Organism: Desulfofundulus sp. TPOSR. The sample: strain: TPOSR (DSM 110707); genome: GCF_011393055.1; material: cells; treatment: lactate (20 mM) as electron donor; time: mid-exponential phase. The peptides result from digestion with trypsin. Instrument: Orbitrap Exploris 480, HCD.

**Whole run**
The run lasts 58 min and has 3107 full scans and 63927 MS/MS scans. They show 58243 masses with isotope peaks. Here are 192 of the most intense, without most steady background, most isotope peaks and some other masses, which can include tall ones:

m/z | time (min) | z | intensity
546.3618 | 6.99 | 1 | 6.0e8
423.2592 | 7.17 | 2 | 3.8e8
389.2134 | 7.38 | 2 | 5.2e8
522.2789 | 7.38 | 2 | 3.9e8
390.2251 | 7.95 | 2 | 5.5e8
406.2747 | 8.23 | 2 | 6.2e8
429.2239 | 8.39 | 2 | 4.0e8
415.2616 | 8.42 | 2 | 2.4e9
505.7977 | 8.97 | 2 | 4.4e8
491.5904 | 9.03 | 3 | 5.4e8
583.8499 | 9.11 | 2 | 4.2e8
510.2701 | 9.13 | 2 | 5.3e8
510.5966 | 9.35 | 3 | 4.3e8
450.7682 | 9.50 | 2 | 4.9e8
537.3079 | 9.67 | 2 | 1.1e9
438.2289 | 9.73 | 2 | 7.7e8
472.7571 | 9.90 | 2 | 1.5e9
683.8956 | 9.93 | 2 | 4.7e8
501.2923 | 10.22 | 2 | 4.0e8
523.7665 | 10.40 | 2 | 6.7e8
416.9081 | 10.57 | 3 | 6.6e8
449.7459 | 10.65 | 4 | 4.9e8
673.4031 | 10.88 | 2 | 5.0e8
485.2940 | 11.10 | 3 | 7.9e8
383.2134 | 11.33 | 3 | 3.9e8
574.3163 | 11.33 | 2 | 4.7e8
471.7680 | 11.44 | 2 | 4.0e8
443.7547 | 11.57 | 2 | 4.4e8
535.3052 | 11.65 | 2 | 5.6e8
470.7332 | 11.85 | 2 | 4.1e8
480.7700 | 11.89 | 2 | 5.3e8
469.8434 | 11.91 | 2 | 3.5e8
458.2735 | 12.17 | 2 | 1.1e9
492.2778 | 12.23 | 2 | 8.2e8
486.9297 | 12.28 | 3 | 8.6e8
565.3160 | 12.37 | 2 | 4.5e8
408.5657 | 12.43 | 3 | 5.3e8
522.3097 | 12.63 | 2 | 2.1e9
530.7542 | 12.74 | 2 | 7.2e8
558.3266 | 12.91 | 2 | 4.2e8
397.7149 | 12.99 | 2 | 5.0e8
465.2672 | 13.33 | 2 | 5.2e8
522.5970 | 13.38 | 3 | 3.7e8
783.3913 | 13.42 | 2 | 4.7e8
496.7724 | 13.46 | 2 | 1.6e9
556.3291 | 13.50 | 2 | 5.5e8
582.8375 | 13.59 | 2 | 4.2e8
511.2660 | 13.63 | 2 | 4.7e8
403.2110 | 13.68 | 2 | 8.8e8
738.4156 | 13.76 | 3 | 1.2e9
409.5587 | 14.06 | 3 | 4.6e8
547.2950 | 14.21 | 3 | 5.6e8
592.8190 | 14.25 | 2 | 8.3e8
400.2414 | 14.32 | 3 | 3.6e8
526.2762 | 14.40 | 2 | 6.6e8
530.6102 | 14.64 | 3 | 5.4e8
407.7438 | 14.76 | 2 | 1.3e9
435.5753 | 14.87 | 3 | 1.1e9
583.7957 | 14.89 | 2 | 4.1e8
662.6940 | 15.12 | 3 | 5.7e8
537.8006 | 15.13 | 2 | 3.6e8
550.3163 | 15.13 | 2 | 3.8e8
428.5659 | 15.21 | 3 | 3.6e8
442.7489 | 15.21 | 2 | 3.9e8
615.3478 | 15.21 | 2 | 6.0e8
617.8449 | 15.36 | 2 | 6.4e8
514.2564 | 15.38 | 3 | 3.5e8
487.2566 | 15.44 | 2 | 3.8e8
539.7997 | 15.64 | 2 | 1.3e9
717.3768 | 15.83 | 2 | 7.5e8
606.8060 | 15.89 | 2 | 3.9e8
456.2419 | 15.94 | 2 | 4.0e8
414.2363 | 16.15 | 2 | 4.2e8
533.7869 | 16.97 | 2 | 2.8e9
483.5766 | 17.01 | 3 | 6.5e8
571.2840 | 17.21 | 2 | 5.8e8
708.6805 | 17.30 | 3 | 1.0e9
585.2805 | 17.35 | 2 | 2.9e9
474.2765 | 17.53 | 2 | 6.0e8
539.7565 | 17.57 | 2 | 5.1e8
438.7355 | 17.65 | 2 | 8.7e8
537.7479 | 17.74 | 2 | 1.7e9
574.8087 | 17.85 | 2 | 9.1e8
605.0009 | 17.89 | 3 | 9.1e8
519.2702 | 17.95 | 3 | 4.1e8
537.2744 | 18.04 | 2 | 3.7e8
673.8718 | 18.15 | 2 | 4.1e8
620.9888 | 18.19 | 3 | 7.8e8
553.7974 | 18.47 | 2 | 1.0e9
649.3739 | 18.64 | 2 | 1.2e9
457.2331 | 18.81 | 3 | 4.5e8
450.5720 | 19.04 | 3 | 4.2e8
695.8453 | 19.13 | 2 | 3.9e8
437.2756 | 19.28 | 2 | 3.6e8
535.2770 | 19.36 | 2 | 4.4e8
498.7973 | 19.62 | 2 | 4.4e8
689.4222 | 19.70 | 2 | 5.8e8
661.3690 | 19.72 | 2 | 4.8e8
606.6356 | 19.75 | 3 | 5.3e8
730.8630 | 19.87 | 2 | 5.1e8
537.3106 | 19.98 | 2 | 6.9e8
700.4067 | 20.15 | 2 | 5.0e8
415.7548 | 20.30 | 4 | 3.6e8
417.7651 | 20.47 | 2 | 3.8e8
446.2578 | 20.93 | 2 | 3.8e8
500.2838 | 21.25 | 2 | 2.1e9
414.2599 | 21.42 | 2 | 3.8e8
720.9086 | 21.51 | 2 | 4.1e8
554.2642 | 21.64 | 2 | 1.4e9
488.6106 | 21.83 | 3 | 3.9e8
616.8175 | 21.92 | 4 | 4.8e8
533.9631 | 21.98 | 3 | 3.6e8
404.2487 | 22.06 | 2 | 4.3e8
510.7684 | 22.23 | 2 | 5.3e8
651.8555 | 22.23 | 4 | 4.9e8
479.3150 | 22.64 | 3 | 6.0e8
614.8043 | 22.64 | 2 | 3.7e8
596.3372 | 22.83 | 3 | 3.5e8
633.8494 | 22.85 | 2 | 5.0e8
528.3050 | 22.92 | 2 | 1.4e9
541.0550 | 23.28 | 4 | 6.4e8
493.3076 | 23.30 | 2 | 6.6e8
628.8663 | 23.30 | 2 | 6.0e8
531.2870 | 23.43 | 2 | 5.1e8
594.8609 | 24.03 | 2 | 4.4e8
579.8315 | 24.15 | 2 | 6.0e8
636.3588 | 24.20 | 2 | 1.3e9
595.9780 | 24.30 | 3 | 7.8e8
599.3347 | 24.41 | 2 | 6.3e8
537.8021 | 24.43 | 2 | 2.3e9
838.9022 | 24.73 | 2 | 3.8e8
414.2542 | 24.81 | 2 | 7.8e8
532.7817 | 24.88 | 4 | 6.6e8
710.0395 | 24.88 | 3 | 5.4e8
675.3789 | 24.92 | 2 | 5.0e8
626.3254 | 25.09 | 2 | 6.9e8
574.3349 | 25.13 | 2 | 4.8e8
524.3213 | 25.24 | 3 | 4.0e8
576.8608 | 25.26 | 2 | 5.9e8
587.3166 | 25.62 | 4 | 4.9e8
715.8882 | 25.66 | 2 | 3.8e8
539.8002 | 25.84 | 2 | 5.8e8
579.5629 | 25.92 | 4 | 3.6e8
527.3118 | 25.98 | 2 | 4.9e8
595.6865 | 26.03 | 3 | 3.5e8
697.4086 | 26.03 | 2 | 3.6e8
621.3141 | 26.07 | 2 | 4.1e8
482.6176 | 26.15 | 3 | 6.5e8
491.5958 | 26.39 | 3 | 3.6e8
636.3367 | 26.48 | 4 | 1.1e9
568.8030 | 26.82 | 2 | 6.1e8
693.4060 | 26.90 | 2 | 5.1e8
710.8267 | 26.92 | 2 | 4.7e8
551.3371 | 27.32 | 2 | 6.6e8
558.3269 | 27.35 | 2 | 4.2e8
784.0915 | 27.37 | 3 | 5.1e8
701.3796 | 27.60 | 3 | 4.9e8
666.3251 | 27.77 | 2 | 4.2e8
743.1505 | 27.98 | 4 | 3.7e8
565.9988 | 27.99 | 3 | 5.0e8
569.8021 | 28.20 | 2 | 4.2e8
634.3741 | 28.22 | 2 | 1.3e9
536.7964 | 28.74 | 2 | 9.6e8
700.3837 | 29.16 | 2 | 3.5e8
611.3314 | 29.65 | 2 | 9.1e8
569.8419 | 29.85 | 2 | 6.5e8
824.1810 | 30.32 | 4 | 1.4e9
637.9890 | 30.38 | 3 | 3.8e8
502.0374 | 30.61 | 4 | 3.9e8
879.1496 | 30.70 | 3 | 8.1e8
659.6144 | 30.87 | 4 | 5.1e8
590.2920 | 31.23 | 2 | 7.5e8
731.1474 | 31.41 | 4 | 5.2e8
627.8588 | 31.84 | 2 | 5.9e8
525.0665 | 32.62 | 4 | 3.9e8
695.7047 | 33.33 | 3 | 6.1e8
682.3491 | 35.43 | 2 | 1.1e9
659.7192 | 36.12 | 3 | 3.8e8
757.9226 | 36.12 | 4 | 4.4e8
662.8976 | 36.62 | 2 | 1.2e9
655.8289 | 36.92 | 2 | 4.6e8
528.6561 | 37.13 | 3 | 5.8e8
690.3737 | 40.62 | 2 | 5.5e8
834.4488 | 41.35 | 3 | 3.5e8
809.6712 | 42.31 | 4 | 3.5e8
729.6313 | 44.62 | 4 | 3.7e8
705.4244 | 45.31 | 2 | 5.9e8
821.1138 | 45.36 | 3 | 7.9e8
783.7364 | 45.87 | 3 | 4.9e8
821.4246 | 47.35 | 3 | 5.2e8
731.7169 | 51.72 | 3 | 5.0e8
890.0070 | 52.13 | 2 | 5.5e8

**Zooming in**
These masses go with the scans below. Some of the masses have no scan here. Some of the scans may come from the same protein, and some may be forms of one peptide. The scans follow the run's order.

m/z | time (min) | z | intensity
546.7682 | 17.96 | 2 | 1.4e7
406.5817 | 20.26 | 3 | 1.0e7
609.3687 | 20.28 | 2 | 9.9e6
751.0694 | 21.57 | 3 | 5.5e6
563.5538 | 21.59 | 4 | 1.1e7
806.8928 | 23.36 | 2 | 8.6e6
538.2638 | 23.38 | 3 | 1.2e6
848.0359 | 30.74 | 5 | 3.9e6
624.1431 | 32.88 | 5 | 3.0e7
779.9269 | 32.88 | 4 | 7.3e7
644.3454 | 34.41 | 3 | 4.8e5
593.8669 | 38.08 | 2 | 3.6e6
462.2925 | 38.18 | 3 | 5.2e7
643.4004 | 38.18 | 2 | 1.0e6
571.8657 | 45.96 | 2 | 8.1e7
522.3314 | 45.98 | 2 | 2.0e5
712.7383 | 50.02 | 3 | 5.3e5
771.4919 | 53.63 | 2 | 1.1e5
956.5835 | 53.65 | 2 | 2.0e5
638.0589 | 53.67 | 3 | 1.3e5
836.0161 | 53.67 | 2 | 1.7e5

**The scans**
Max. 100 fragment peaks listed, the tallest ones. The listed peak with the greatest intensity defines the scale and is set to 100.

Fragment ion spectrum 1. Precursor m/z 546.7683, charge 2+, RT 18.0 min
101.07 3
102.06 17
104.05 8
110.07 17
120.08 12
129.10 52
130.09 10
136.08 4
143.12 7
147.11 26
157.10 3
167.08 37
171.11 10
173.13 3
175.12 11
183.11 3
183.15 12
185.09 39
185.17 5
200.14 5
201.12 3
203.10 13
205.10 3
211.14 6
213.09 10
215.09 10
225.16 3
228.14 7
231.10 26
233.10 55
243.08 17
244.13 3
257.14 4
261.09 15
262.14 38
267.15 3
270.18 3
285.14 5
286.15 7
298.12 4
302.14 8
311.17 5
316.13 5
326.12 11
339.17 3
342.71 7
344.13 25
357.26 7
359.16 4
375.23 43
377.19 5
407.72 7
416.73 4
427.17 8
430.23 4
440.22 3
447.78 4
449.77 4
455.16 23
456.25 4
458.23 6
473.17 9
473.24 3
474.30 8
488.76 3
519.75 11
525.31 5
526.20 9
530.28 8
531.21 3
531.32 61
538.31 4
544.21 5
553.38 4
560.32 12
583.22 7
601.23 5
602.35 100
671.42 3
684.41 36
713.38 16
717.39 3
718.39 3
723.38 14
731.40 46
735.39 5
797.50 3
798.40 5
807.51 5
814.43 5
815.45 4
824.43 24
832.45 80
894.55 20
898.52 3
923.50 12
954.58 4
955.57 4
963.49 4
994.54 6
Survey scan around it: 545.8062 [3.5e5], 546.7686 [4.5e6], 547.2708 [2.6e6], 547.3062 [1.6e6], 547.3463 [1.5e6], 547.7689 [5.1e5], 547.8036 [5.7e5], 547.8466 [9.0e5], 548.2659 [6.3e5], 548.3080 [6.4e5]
Potential peptides:
1) EMTEAGVLDK (prob. 99%)
Protein: ATP synthase subunit beta (atpD, A0A1M6HP77, Desulfofundulus thermosubterraneus)
Explained peaks: 102.06 [a1] | 104.05 [immonium M] | 129.10 [y1-H2O] | 130.09 [y1-NH3] | 147.11 [y1] | 157.10 [int GV] | 203.10 [int TE-CO] | 213.09 [int TE-H2O] | 228.14 [int AGV] | 231.10 [int TE] | 233.10 [a2] | 243.08 [b2-H2O] | 244.13 [y2-H2O] | 261.09 [b2] | 262.14 [y2] | 270.18 [int GVL] | 302.14 [int TEA] | 344.13 [b3-H2O] | 359.16 [int TEAG] | 375.23 [y3] | 407.72 [y8-H2O(2+)] | 416.73 [y8(2+)] | 473.17 [b4-H2O] | 473.24 [y9-H2O(2+)] | 474.30 [y4] | 531.32 [y5] | 544.21 [b5-H2O] | 601.23 [b6-H2O] | 602.35 [y6] | 713.38 [y7-H2O] | 731.40 [y7] | 814.43 [y8-H2O] | 832.45 [y8] | 963.49 [y9]

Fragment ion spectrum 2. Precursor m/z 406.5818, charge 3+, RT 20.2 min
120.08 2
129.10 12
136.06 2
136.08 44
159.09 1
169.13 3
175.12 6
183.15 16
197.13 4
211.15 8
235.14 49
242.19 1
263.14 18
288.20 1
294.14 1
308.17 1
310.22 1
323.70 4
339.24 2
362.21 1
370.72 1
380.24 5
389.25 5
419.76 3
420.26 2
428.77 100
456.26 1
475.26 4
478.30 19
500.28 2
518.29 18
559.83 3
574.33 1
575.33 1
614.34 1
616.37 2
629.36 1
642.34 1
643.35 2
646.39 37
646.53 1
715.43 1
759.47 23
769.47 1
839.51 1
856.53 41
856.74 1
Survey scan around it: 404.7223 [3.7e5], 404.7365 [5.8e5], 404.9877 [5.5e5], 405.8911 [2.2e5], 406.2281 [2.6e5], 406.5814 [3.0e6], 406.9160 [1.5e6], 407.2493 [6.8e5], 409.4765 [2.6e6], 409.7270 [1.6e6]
Potential peptides:
1) VYVPLKETIR (prob. 99%)
Protein: ATP synthase subunit beta (atpD, A0A1M6HP77, Desulfofundulus thermosubterraneus)
Explained peaks: 136.08 [immonium Y] | 169.13 [int VP-CO] | 175.12 [y1] | 183.15 [int PL-CO] | 197.13 [int VP] | 211.15 [int PL] | 235.14 [a2] | 242.19 [int LK] | 263.14 [b2] | 288.20 [y2] | 310.22 [int VPL] | 323.70 [y5(2+)] | 339.24 [int PLK] | 362.21 [b3] | 380.24 [y6(2+)] | 389.25 [y3] | 419.76 [y7-H2O(2+)] | 420.26 [y7-NH3(2+)] | 428.77 [y7(2+)] | 478.30 [y8(2+)] | 500.28 [y4-H2O] | 518.29 [y4] | 559.83 [y9(2+)] | 629.36 [y5-NH3] | 646.39 [y5] | 759.47 [y6] | 839.51 [y7-NH3] | 856.53 [y7]

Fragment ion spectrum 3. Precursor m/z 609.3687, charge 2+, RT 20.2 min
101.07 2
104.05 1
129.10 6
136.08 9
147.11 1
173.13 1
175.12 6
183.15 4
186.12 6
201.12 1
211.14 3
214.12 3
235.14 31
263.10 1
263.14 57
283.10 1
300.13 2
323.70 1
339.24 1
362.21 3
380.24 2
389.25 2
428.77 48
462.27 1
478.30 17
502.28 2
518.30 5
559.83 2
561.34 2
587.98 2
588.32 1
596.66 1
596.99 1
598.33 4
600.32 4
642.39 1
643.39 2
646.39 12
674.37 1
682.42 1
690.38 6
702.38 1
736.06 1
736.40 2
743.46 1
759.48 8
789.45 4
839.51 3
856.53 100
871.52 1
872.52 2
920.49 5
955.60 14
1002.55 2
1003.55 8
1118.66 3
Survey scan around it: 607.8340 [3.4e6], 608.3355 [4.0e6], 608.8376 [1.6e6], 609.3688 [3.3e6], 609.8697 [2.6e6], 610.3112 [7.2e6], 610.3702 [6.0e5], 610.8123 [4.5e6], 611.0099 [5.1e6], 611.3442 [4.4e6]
Same neutral mass as scan 2, at another charge and at about the same time. The peaks in common include that scan's y5, y5(2+), y6, y6(2+), y7, y7(2+), y8(2+) and y9(2+).
Potential peptides:
1) VYVPLKETIR (prob. 99%)
Protein: ATP synthase subunit beta (atpD, A0A1M6HP77, Desulfofundulus thermosubterraneus)
Explained peaks: 136.08 [immonium Y] | 175.12 [y1] | 183.15 [int PL-CO] | 211.14 [int PL] | 235.14 [a2] | 263.14 [b2] | 323.70 [y5(2+)] | 339.24 [int PLK] | 362.21 [b3] | 380.24 [y6(2+)] | 389.25 [y3] | 428.77 [y7(2+)] | 478.30 [y8(2+)] | 518.30 [y4] | 559.83 [y9(2+)] | 646.39 [y5] | 682.42 [int PLKETI] | 759.48 [y6] | 839.51 [y7-NH3] | 856.53 [y7] | 955.60 [y8] | 1118.66 [y9]

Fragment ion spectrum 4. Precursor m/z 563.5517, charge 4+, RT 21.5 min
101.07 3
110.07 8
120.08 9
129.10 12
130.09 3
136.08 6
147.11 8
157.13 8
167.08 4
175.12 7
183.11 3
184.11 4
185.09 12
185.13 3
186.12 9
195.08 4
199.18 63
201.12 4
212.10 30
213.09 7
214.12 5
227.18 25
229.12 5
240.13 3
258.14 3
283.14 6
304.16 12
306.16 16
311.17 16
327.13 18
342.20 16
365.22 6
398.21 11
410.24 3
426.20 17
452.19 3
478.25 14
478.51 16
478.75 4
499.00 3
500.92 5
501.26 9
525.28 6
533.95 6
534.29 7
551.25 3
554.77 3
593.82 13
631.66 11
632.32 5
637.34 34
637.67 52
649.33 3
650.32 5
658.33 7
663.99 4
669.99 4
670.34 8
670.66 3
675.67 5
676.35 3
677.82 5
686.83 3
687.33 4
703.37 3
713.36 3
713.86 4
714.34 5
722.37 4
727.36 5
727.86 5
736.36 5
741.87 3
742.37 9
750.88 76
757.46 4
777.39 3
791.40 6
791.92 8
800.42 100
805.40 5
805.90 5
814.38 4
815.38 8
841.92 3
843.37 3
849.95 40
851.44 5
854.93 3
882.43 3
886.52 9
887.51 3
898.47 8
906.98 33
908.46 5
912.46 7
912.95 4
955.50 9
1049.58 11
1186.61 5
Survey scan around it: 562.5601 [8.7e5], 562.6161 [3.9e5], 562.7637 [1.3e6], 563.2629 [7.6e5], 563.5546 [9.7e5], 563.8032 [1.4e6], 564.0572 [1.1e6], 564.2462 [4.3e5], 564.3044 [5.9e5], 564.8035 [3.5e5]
Potential peptides:
1) ILDPNVVGQEHYEVARGVQK (prob. 99%)
Protein: ATP synthase subunit beta (atpD, A0A1M6HP77, Desulfofundulus thermosubterraneus)
Explained peaks: 101.07 [immonium Q] | 110.07 [immonium H] | 129.10 [y1-H2O] | 130.09 [y1-NH3] | 136.08 [immonium Y] | 147.11 [y1] | 184.11 [int PN-CO] | 185.09 [int DP-CO] | 186.12 [int NV-CO] | 199.18 [a2] | 201.12 [int LD-CO] | 212.10 [int PN] | 213.09 [int DP] | 214.12 [int NV] | 227.18 [b2] | 229.12 [int LD] | 258.14 [y2-NH3] | 311.17 [int PNV] | 327.13 [int DPN] | 342.20 [b3] | 410.24 [int PNVV] | 426.20 [int DPNV] | 452.19 [int GQEH] | 478.25 [y17(4+)] | 478.51 [y17(4+) iso1] | 500.92 [y13(3+)] | 533.95 [y14(3+)] | 534.29 [y14(3+) iso1] | 593.82 [y10(2+)] | 637.34 [y17(3+)] | 637.67 [y17(3+) iso1] | 649.33 [y11-H2O(2+)] | 658.33 [y11(2+)] | 675.67 [y18(3+)] | 713.36 [y19(3+)] | 713.86 [y12-NH3(2+)] | 722.37 [y12(2+)] | 741.87 [y13-H2O(2+)] | 742.37 [y13-NH3(2+)] | 750.88 [y13(2+)] | 757.46 [y7] | 791.40 [y14-H2O(2+)] | 791.92 [y14-NH3(2+)] | 800.42 [y14(2+)] | 849.95 [y15(2+)] | 886.52 [y8] | 898.47 [y16-NH3(2+)] | 906.98 [y16(2+)] | 955.50 [y17(2+)] | 1049.58 [y9] | 1186.61 [y10]

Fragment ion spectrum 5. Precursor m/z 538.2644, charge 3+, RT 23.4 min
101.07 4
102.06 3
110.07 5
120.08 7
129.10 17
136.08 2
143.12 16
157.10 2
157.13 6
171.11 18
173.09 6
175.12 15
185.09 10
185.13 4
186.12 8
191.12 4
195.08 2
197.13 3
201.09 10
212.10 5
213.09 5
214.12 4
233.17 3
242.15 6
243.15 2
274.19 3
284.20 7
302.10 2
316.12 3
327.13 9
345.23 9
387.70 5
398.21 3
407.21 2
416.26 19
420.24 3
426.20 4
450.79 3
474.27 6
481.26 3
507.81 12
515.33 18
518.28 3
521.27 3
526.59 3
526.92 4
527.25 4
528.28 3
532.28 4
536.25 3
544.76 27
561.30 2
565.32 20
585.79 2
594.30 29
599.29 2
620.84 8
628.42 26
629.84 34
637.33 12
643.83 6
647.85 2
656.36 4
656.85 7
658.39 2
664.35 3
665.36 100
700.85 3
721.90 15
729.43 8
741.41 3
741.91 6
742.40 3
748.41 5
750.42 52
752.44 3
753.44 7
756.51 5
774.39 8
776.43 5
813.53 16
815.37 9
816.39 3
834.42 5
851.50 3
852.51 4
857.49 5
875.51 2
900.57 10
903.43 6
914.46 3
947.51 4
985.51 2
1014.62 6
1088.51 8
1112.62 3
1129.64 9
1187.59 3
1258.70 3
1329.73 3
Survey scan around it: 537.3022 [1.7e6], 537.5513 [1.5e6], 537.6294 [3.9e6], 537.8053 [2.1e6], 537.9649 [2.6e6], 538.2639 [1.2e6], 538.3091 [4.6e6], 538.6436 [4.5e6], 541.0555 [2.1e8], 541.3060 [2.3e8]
Potential peptides:
1) DPNVVGQEHYEVAR (prob. 99%)
Protein: ATP synthase subunit beta (atpD, A0A1M6HP77, Desulfofundulus thermosubterraneus)
Explained peaks: 101.07 [immonium Q] | 102.06 [immonium E] | 110.07 [immonium H] | 136.08 [immonium Y] | 175.12 [y1] | 185.09 [a2] | 195.08 [b2-H2O] | 213.09 [b2] | 327.13 [b3] | 345.23 [y3] | 387.70 [y6(2+)] | 398.21 [a4] | 426.20 [b4] | 474.27 [y4] | 536.25 [y9-NH3(2+)] | 544.76 [y9(2+)] | 594.30 [y10(2+)] | 637.33 [y5] | 643.83 [y11(2+)] | 700.85 [y12(2+)] | 774.39 [y6] | 903.43 [y7] | 1088.51 [y9] | 1187.59 [y10]

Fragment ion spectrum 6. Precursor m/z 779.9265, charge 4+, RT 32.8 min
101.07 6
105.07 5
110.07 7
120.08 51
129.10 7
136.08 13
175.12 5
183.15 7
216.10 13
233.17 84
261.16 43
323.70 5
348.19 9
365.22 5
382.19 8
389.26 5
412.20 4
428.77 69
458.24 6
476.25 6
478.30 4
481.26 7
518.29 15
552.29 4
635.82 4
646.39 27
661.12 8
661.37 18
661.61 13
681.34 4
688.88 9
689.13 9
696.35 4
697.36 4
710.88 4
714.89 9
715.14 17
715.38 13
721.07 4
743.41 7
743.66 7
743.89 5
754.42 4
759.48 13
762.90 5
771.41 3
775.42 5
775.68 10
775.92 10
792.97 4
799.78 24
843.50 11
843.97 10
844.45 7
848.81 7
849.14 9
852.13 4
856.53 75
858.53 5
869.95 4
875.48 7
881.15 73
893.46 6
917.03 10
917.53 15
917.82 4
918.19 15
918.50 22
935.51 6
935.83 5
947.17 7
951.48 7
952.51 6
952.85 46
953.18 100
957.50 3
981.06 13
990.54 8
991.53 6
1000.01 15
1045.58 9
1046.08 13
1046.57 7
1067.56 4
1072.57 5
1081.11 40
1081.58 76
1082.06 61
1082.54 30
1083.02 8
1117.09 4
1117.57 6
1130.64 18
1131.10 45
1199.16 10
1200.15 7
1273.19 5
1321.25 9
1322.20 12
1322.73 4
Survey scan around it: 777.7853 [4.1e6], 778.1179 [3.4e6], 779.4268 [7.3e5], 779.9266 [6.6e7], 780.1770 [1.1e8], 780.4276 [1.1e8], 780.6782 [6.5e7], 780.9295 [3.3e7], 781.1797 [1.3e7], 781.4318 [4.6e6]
Compared with scan 2, this peptide measures about 1898.95 Da heavier. Recurring here: that scan's y3, y4, y5, y5(2+), y6, y7, y7(2+) and y8(2+).
Potential peptides:
1) FLSQPFHVAEQFTGRPGVYVPLKETIR (prob. 99%)
Protein: ATP synthase subunit beta (atpD, A0A1M6HP77, Desulfofundulus thermosubterraneus)
Explained peaks: 101.07 [immonium Q] | 110.07 [immonium H] | 120.08 [immonium F] | 136.08 [immonium Y] | 175.12 [y1] | 216.10 [int SQ] | 233.17 [a2] | 261.16 [b2] | 323.70 [y5(2+)] | 348.19 [b3] | 382.19 [int PFH] | 389.26 [y3] | 428.77 [y7(2+)] | 458.24 [b4-H2O] | 476.25 [b4] | 478.30 [y8(2+)] | 481.26 [int PFHV] | 518.29 [y4] | 552.29 [int PFHVA] | 646.39 [y5] | 681.34 [int PFHVAE] | 714.89 [y25(4+)] | 715.14 [y25(4+) iso1] | 715.38 [y25(4+) iso2] | 721.07 [y19(3+)] | 759.48 [y6] | 775.42 [prec-H2O(4+)] | 775.68 [prec-NH3(4+)] | 775.92 [prec-NH3(4+) iso1] | 792.97 [y14(2+)] | 799.78 [y21(3+)] | 843.50 [y15(2+)] | 856.53 [y7] | 881.15 [y23(3+)] | 917.03 [y16(2+)] | 917.53 [y16(2+) iso1] | 952.85 [y25(3+)] | 953.18 [y25(3+) iso1] | 981.06 [y17(2+)] | 990.54 [y26(3+)] | 1000.01 [b18(2+)] | 1045.58 [y18(2+)] | 1046.08 [y18(2+) iso1] | 1081.11 [y19(2+)] | 1130.64 [y20(2+)] | 1199.16 [y21(2+)]

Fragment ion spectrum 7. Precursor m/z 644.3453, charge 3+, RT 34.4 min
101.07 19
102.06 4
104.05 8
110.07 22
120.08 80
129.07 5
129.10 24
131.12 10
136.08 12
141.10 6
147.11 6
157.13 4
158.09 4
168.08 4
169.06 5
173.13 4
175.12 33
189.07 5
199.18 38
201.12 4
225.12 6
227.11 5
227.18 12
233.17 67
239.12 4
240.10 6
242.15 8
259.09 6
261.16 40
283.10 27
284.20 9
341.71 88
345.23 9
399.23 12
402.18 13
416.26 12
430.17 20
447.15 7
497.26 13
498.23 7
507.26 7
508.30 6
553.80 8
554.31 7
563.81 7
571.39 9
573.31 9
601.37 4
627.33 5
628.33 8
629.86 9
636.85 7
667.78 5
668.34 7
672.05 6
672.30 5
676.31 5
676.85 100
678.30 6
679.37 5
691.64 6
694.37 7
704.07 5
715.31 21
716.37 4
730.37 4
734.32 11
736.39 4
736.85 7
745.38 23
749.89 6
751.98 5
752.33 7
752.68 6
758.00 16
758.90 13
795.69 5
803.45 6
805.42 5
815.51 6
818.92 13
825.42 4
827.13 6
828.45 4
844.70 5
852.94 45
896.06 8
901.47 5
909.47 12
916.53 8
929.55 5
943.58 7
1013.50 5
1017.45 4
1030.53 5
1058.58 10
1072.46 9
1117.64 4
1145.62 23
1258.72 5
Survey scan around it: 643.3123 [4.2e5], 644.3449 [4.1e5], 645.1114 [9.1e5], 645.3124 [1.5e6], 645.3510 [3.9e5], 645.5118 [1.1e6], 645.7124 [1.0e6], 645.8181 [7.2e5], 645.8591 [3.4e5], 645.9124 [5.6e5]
Potential peptides:
1) ILGMEELSDEDKLIVAR (prob. 99%)
Protein: ATP synthase subunit beta (atpD, A0A1M6HP77, Desulfofundulus thermosubterraneus)
Explained peaks: 102.06 [immonium E] | 104.05 [immonium M] | 158.09 [y1-NH3] | 175.12 [y1] | 199.18 [a2] | 227.18 [b2] | 284.20 [b3] | 345.23 [y3] | 447.15 [int GMEE] | 571.39 [y5] | 573.31 [y10(2+)] | 629.86 [y11(2+)] | 672.30 [b12-NH3(2+)] | 694.37 [y12(2+)] | 749.89 [y13-H2O(2+)] | 758.90 [y13(2+)] | 852.94 [y15(2+)] | 909.47 [y16(2+)] | 1058.58 [y9] | 1145.62 [y10] | 1258.72 [y11]

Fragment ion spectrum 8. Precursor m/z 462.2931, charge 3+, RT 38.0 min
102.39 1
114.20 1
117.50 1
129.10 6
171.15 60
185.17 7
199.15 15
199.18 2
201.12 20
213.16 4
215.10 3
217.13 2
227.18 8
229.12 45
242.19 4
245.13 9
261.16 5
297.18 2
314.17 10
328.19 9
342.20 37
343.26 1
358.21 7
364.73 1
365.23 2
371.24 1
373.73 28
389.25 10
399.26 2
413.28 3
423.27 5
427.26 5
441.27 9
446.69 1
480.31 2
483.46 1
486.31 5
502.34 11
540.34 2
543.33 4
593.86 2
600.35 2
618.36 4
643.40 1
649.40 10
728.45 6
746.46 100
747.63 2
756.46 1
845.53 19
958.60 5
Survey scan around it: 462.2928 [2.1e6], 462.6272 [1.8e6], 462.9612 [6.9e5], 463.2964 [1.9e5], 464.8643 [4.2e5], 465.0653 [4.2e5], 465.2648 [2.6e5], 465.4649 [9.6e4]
Potential peptides:
1) VVDLLVPFLKGGK (prob. 99%)
Protein: ATP synthase subunit beta (atpD, A0A1M6HP77, Desulfofundulus thermosubterraneus)
Explained peaks: 129.10 [y1-H2O] | 171.15 [a2] | 185.17 [int LV-CO] | 199.15 [b2] | 199.18 [int LL-CO] | 201.12 [int DL-CO] | 213.16 [int LV] | 215.10 [int VD] | 217.13 [int PF-CO] | 227.18 [int LL] | 229.12 [int DL] | 242.19 [int LK] | 245.13 [int PF] | 261.16 [y3] | 314.17 [b3] | 328.19 [int VDL] | 342.20 [int DLL] | 358.21 [int PFL] | 371.24 [y4-H2O] | 373.73 [y7(2+)] | 389.25 [y4] | 399.26 [a4] | 423.27 [y8(2+)] | 427.26 [b4] | 441.27 [int VDLL] | 486.31 [int PFLK] | 502.34 [y5] | 540.34 [b5] | 543.33 [int PFLKG] | 593.86 [y11(2+)] | 600.35 [int PFLKGG] | 643.40 [y12(2+)] | 649.40 [y6] | 746.46 [y7] | 845.53 [y8] | 958.60 [y9]

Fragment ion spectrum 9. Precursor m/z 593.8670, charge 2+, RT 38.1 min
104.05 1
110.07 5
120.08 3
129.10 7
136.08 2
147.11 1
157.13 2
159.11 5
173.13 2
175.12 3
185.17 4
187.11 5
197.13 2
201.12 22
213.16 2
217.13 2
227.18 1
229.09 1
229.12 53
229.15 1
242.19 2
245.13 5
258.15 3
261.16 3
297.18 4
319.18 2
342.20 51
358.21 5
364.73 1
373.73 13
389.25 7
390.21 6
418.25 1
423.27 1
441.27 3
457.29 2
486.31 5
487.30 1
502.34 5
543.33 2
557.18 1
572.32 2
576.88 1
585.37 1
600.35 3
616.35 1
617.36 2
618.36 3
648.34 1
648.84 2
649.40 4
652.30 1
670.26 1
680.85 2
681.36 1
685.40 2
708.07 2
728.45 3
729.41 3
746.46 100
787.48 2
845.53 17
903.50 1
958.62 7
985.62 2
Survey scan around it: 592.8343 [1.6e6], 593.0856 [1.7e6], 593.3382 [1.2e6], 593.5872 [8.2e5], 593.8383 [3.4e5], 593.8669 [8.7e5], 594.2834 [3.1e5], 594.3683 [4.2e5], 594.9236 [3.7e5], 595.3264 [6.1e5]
Against scan 8, the neutral mass is about 198.14 Da lighter. Shared peaks include scan 8's y4, y5, y6, y7, y7(2+), y8, y8(2+) and y9. Shifted by that mass: scan 8's b4 to 229.12 (b2 here), b5 to 342.20 (b3 here).
Potential peptides:
1) DLLVPFLKGGK (prob. 99%)
Protein: ATP synthase subunit beta (atpD, A0A1M6HP77, Desulfofundulus thermosubterraneus)
Explained peaks: 120.08 [immonium F] | 129.10 [y1-H2O] | 147.11 [y1] | 185.17 [int LV-CO] | 187.11 [y2-NH3] | 197.13 [int VP] | 201.12 [a2] | 213.16 [int LV] | 217.13 [int PF-CO] | 227.18 [int LL] | 229.12 [b2] | 242.19 [int LK] | 245.13 [int PF] | 261.16 [y3] | 342.20 [b3] | 358.21 [int PFL] | 373.73 [y7(2+)] | 389.25 [y4] | 423.27 [y8(2+)] | 441.27 [b4] | 457.29 [int LVPF] | 486.31 [int PFLK] | 502.34 [y5] | 543.33 [int PFLKG] | 600.35 [int PFLKGG] | 649.40 [y6] | 685.40 [b6] | 746.46 [y7] | 845.53 [y8] | 958.62 [y9]

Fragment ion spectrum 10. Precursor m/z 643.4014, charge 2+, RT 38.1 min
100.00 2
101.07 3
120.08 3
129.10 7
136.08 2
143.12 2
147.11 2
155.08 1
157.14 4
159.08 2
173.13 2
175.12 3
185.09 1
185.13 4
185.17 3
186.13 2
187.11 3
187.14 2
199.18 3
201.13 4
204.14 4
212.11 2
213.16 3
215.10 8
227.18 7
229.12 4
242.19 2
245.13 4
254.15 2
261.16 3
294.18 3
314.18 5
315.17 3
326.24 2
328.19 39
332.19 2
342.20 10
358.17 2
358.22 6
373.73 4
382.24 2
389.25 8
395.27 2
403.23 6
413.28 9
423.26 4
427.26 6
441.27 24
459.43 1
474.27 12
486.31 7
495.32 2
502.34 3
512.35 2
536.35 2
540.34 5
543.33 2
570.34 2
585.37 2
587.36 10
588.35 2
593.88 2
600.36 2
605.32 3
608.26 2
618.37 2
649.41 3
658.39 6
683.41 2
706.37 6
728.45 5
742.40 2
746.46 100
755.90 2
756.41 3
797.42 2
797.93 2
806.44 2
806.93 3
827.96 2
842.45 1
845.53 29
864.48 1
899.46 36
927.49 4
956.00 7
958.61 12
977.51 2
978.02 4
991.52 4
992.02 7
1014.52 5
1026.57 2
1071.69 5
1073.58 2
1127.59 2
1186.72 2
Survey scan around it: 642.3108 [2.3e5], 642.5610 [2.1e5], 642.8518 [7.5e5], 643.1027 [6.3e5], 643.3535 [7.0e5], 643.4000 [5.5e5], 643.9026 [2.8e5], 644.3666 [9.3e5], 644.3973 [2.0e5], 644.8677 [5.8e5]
Relative to scan 9, this peptide measures about 99.07 Da heavier. The peaks in common include scan 9's y4, y5, y6, y7, y7(2+), y8, y8(2+) and y9. Shifted by that mass: scan 9's b2 to 328.19 (b3 here), b3 to 441.27 (b4 here), b4 to 540.34 (b5 here).
Potential peptides:
1) VDLLVPFLKGGK (prob. 99%)
Protein: ATP synthase subunit beta (atpD, A0A1M6HP77, Desulfofundulus thermosubterraneus)
Explained peaks: 120.08 [immonium F] | 129.10 [y1-H2O] | 147.11 [y1] | 185.17 [int LV-CO] | 186.13 [y2-H2O] | 187.11 [a2] | 199.18 [int LL-CO] | 201.13 [int DL-CO] | 204.14 [y2] | 213.16 [int LV] | 215.10 [b2] | 227.18 [int LL] | 229.12 [int DL] | 242.19 [int LK] | 245.13 [int PF] | 261.16 [y3] | 326.24 [int LLV] | 328.19 [b3] | 342.20 [int DLL] | 358.22 [int PFL] | 373.73 [y7(2+)] | 389.25 [y4] | 413.28 [a4] | 423.26 [y8(2+)] | 441.27 [b4] | 486.31 [int PFLK] | 502.34 [y5] | 512.35 [a5] | 536.35 [y10(2+)] | 540.34 [b5] | 543.33 [int PFLKG] | 570.34 [b11(2+)] | 649.41 [y6] | 746.46 [y7] | 845.53 [y8] | 958.61 [y9] | 1071.69 [y10] | 1186.72 [y11]

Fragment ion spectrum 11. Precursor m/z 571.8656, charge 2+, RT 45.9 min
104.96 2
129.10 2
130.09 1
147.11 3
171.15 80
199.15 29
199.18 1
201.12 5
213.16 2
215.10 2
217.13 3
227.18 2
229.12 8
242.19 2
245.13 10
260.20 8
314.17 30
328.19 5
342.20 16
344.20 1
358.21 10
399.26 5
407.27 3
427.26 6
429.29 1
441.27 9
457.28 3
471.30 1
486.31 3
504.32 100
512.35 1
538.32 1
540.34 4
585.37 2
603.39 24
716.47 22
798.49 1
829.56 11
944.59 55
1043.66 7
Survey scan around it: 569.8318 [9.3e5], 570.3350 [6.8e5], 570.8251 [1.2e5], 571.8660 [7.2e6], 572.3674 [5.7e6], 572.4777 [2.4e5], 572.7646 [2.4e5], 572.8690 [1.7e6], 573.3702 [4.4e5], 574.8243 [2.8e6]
Compared with scan 8, the neutral mass is about 242.14 Da lighter. Recurring here: that scan's b2, b3, b4 and b5. Shifted by that mass: that scan's y4 to 147.11 (y1 here), y5 to 260.20 (y2 here), y6 to 407.27 (y3 here), y7 to 504.32 (y4 here), y8 to 603.39 (y5 here).
Potential peptides:
1) VVDLLVPFLK (prob. 99%)
Protein: ATP synthase subunit beta (atpD, A0A1M6HP77, Desulfofundulus thermosubterraneus)
Explained peaks: 129.10 [y1-H2O] | 130.09 [y1-NH3] | 147.11 [y1] | 171.15 [a2] | 199.15 [b2] | 199.18 [int LL-CO] | 201.12 [int DL-CO] | 213.16 [int LV] | 215.10 [int VD] | 217.13 [int PF-CO] | 227.18 [int LL] | 229.12 [int DL] | 242.19 [y2-H2O] | 245.13 [int PF] | 260.20 [y2] | 314.17 [b3] | 328.19 [int VDL] | 342.20 [int DLL] | 344.20 [int VPF] | 358.21 [int PFL] | 399.26 [a4] | 407.27 [y3] | 427.26 [b4] | 441.27 [int VDLL] | 457.28 [int LVPF] | 486.31 [y4-H2O] | 504.32 [y4] | 512.35 [a5] | 540.34 [b5] | 603.39 [y5] | 716.47 [y6] | 829.56 [y7] | 944.59 [y8] | 1043.66 [y9]

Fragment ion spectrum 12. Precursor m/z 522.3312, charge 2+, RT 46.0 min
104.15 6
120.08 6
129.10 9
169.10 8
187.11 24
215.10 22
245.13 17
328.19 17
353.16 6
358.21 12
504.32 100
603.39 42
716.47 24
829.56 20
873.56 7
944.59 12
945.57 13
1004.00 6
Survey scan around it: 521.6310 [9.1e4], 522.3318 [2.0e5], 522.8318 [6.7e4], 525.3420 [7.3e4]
Compared with scan 11, this peptide measures about 99.07 Da lighter. The two peak together, so the shorter may have broken off the longer in the ion source. Recurring here: scan 11's y4, y5, y6, y7 and y8. Moved by the same mass: that scan's b3 to 215.10 (b2 here), b4 to 328.19 (b3 here).
Potential peptides:
1) VDLLVPFLK (prob. 99%)
Protein: ATP synthase subunit beta (atpD, A0A1M6HP77, Desulfofundulus thermosubterraneus)
Explained peaks: 120.08 [immonium F] | 129.10 [y1-H2O] | 187.11 [a2] | 215.10 [b2] | 245.13 [int PF] | 328.19 [b3] | 358.21 [int PFL] | 504.32 [y4] | 603.39 [y5] | 716.47 [y6] | 829.56 [y7] | 944.59 [y8]

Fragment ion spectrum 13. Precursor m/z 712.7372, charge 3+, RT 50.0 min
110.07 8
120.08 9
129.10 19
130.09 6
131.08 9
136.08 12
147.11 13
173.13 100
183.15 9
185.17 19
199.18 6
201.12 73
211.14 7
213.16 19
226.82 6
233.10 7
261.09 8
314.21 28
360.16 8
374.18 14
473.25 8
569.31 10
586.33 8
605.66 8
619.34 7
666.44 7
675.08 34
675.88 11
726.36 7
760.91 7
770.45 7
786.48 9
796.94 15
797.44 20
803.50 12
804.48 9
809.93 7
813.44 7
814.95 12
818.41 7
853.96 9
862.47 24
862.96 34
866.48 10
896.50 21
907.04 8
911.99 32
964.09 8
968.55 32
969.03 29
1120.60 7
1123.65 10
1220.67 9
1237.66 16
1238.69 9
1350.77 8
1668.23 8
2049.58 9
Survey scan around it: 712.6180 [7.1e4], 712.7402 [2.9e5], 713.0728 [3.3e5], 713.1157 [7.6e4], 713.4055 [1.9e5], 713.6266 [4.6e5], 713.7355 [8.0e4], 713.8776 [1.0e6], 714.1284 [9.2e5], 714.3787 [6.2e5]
Potential peptides:
1) TVIVMELINNIAKQHGGISV (prob. 90%)
Protein: ATP synthase subunit beta (atpD, A0A1M6HP77, Desulfofundulus thermosubterraneus)
Explained peaks: 110.07 [immonium H] | 173.13 [a2] | 185.17 [int VI-CO] | 201.12 [b2] | 213.16 [int VI] | 261.09 [int ME] | 314.21 [b3] | 374.18 [int MEL] | 473.25 [int IVME] | 569.31 [y6] | 619.34 [y12(2+)] | 675.88 [y13(2+)] | 796.94 [y15(2+)] | 797.44 [y15(2+) iso1] | 853.96 [y16-NH3(2+)] | 862.47 [y16(2+)] | 862.96 [y16(2+) iso1] | 896.50 [y9] | 911.99 [y17(2+)] | 968.55 [y18(2+)] | 1237.66 [y12] | 1350.77 [y13]

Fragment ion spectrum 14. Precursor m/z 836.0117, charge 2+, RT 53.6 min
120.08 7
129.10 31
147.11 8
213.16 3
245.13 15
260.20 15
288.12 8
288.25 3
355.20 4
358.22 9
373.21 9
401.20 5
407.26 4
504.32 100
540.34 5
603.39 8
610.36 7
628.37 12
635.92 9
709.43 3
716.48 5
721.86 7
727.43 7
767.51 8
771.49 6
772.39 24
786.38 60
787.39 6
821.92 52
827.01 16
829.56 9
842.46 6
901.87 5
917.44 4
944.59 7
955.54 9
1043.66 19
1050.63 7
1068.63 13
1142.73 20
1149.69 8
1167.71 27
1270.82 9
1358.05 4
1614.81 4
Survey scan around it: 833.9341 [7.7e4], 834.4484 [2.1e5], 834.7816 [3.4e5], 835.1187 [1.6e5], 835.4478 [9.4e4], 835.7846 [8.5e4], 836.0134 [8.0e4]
Relative to scan 11, the neutral mass is about 528.29 Da heavier. The peaks in common include scan 11's y2, y3, y4, y5, y6, y7, y8 and y9. Shifted by that mass: that scan's b2 to 727.43 (b7 here), b3 to 842.46 (b8 here), b4 to 955.54 (b9 here), b5 to 1068.63 (b10 here).
Potential peptides:
1) ETGLKVVDLLVPFLK (prob. 99%)
Protein: ATP synthase subunit beta (atpD, A0A1M6HP77, Desulfofundulus thermosubterraneus)
Explained peaks: 120.08 [immonium F] | 129.10 [y1-H2O] | 147.11 [y1] | 213.16 [int LV] | 245.13 [int PF] | 260.20 [y2] | 288.12 [b3] | 358.22 [int PFL] | 373.21 [a4] | 401.20 [b4] | 407.26 [y3] | 504.32 [y4] | 603.39 [y5] | 610.36 [b6-H2O] | 628.37 [b6] | 635.92 [y11(2+)] | 709.43 [b7-H2O] | 716.48 [y6] | 727.43 [b7] | 771.49 [y14(2+)] | 827.01 [prec-H2O(2+)] | 829.56 [y7] | 842.46 [b8] | 944.59 [y8] | 955.54 [b9] | 1043.66 [y9] | 1050.63 [b10-H2O] | 1068.63 [b10] | 1142.73 [y10] | 1149.69 [b11-H2O] | 1167.71 [b11] | 1270.82 [y11]

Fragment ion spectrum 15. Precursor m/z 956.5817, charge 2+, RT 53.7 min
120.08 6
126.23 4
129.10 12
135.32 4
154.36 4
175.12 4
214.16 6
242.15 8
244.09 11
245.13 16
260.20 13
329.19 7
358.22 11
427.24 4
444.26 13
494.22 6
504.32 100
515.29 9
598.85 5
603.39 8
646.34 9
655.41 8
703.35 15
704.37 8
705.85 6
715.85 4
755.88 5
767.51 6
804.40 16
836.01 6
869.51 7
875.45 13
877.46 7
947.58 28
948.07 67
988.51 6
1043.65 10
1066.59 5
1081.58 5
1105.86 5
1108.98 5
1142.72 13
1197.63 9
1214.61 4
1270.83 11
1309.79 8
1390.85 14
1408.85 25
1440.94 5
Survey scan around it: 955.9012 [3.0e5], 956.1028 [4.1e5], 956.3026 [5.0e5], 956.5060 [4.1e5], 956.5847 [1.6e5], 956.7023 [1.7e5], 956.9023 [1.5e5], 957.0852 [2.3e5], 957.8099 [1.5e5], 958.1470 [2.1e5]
Against scan 14, this peptide measures about 241.14 Da heavier. The two peak together, so the shorter may have broken off the longer in the ion source. The peaks in common include scan 14's y2, y4, y5, y9, y10 and y11. Moved by the same mass: that scan's b6 to 869.51 (b8 here), b10 to 1309.79 (b12 here), b11 to 1408.85 (b13 here).
Potential peptides:
1) QLETGLKVVDLLVPFLK (prob. 99%)
Protein: ATP synthase subunit beta (atpD, A0A1M6HP77, Desulfofundulus thermosubterraneus)
Explained peaks: 120.08 [immonium F] | 129.10 [y1-H2O] | 214.16 [a2] | 242.15 [b2] | 245.13 [int PF] | 260.20 [y2] | 358.22 [int PFL] | 504.32 [y4] | 598.85 [b11(2+)] | 603.39 [y5] | 836.01 [y15(2+)] | 869.51 [b8] | 947.58 [prec-H2O(2+)] | 948.07 [prec-NH3(2+)] | 1043.65 [y9] | 1066.59 [b10-NH3] | 1142.72 [y10] | 1270.83 [y11] | 1309.79 [b12] | 1390.85 [b13-H2O] | 1408.85 [b13] | 1440.94 [y13]

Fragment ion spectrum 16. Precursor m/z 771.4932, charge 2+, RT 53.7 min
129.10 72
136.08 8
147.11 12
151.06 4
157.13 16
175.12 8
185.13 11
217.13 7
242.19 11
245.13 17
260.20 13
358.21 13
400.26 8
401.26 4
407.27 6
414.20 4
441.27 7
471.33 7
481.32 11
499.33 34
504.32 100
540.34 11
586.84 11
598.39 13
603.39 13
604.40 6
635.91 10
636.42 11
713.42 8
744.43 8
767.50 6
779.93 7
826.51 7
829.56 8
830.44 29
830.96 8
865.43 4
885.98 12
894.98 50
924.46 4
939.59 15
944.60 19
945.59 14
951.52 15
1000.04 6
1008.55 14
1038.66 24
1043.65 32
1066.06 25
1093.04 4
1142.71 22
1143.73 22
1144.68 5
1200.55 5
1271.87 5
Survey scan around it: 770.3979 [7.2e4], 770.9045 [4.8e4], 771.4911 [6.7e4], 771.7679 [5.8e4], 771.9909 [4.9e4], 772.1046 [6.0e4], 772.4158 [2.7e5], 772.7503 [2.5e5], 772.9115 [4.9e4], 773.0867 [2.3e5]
Relative to scan 14, the neutral mass is about 129.04 Da lighter. Recurring here: scan 14's y3, y4, y5, y7, y8, y9, y10 and y11(2+). Shifted by that mass: that scan's b6 to 499.33 (b5 here), b7 to 598.39 (b6 here), b8 to 713.42 (b7 here), b9 to 826.51 (b8 here), b10 to 939.59 (b9 here).
Potential peptides:
1) TGLKVVDLLVPFLK (prob. 99%)
Protein: ATP synthase subunit beta (atpD, A0A1M6HP77, Desulfofundulus thermosubterraneus)
Explained peaks: 129.10 [y1-H2O] | 147.11 [y1] | 217.13 [int PF-CO] | 242.19 [y2-H2O] | 245.13 [int PF] | 260.20 [y2] | 358.21 [int PFL] | 400.26 [b4] | 407.27 [y3] | 441.27 [int VDLL] | 471.33 [a5] | 481.32 [b5-H2O] | 499.33 [b5] | 504.32 [y4] | 598.39 [b6] | 603.39 [y5] | 635.91 [y11(2+)] | 713.42 [b7] | 826.51 [b8] | 829.56 [y7] | 939.59 [b9] | 944.60 [y8] | 1038.66 [b10] | 1043.65 [y9] | 1142.71 [y10]

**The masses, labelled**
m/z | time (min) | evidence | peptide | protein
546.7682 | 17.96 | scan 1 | EMTEAGVLDK | atpD
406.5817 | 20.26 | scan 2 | VYVPLKETIR | atpD
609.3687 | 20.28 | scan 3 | VYVPLKETIR | atpD
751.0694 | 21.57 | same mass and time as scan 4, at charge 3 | ILDPNVVGQEHYEVARGVQK | atpD
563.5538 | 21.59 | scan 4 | ILDPNVVGQEHYEVARGVQK | atpD
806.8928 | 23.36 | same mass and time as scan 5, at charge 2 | DPNVVGQEHYEVAR | atpD
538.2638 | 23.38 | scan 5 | DPNVVGQEHYEVAR | atpD
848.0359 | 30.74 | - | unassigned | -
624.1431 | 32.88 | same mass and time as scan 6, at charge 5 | FLSQPFHVAEQFTGRPGVYVPLKETIR | atpD
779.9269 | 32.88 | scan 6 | FLSQPFHVAEQFTGRPGVYVPLKETIR | atpD
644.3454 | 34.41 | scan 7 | ILGMEELSDEDKLIVAR | atpD
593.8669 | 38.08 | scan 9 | DLLVPFLKGGK | atpD
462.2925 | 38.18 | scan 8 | VVDLLVPFLKGGK | atpD
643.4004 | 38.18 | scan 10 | VDLLVPFLKGGK | atpD
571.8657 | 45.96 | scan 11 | VVDLLVPFLK | atpD
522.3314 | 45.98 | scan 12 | VDLLVPFLK | atpD
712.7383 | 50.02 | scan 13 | TVIVMELINNIAKQHGGISV | atpD
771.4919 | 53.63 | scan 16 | TGLKVVDLLVPFLK | atpD
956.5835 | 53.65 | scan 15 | QLETGLKVVDLLVPFLK | atpD
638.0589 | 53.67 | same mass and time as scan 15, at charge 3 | QLETGLKVVDLLVPFLK | atpD
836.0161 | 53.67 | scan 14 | ETGLKVVDLLVPFLK | atpD

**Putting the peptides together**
- Scans 1, 2, 3, 4, 5, 6, 7, 8, 9, 10, 11, 12, 13, 14, 15 and 16: 15 peptides of ATP synthase subunit beta (atpD, A0A1M6HP77, Desulfofundulus thermosubterraneus). These scans cover residues 127-146, 158-177, 194-203, 346-365, 379-395 and 402-428 of its 467 residues.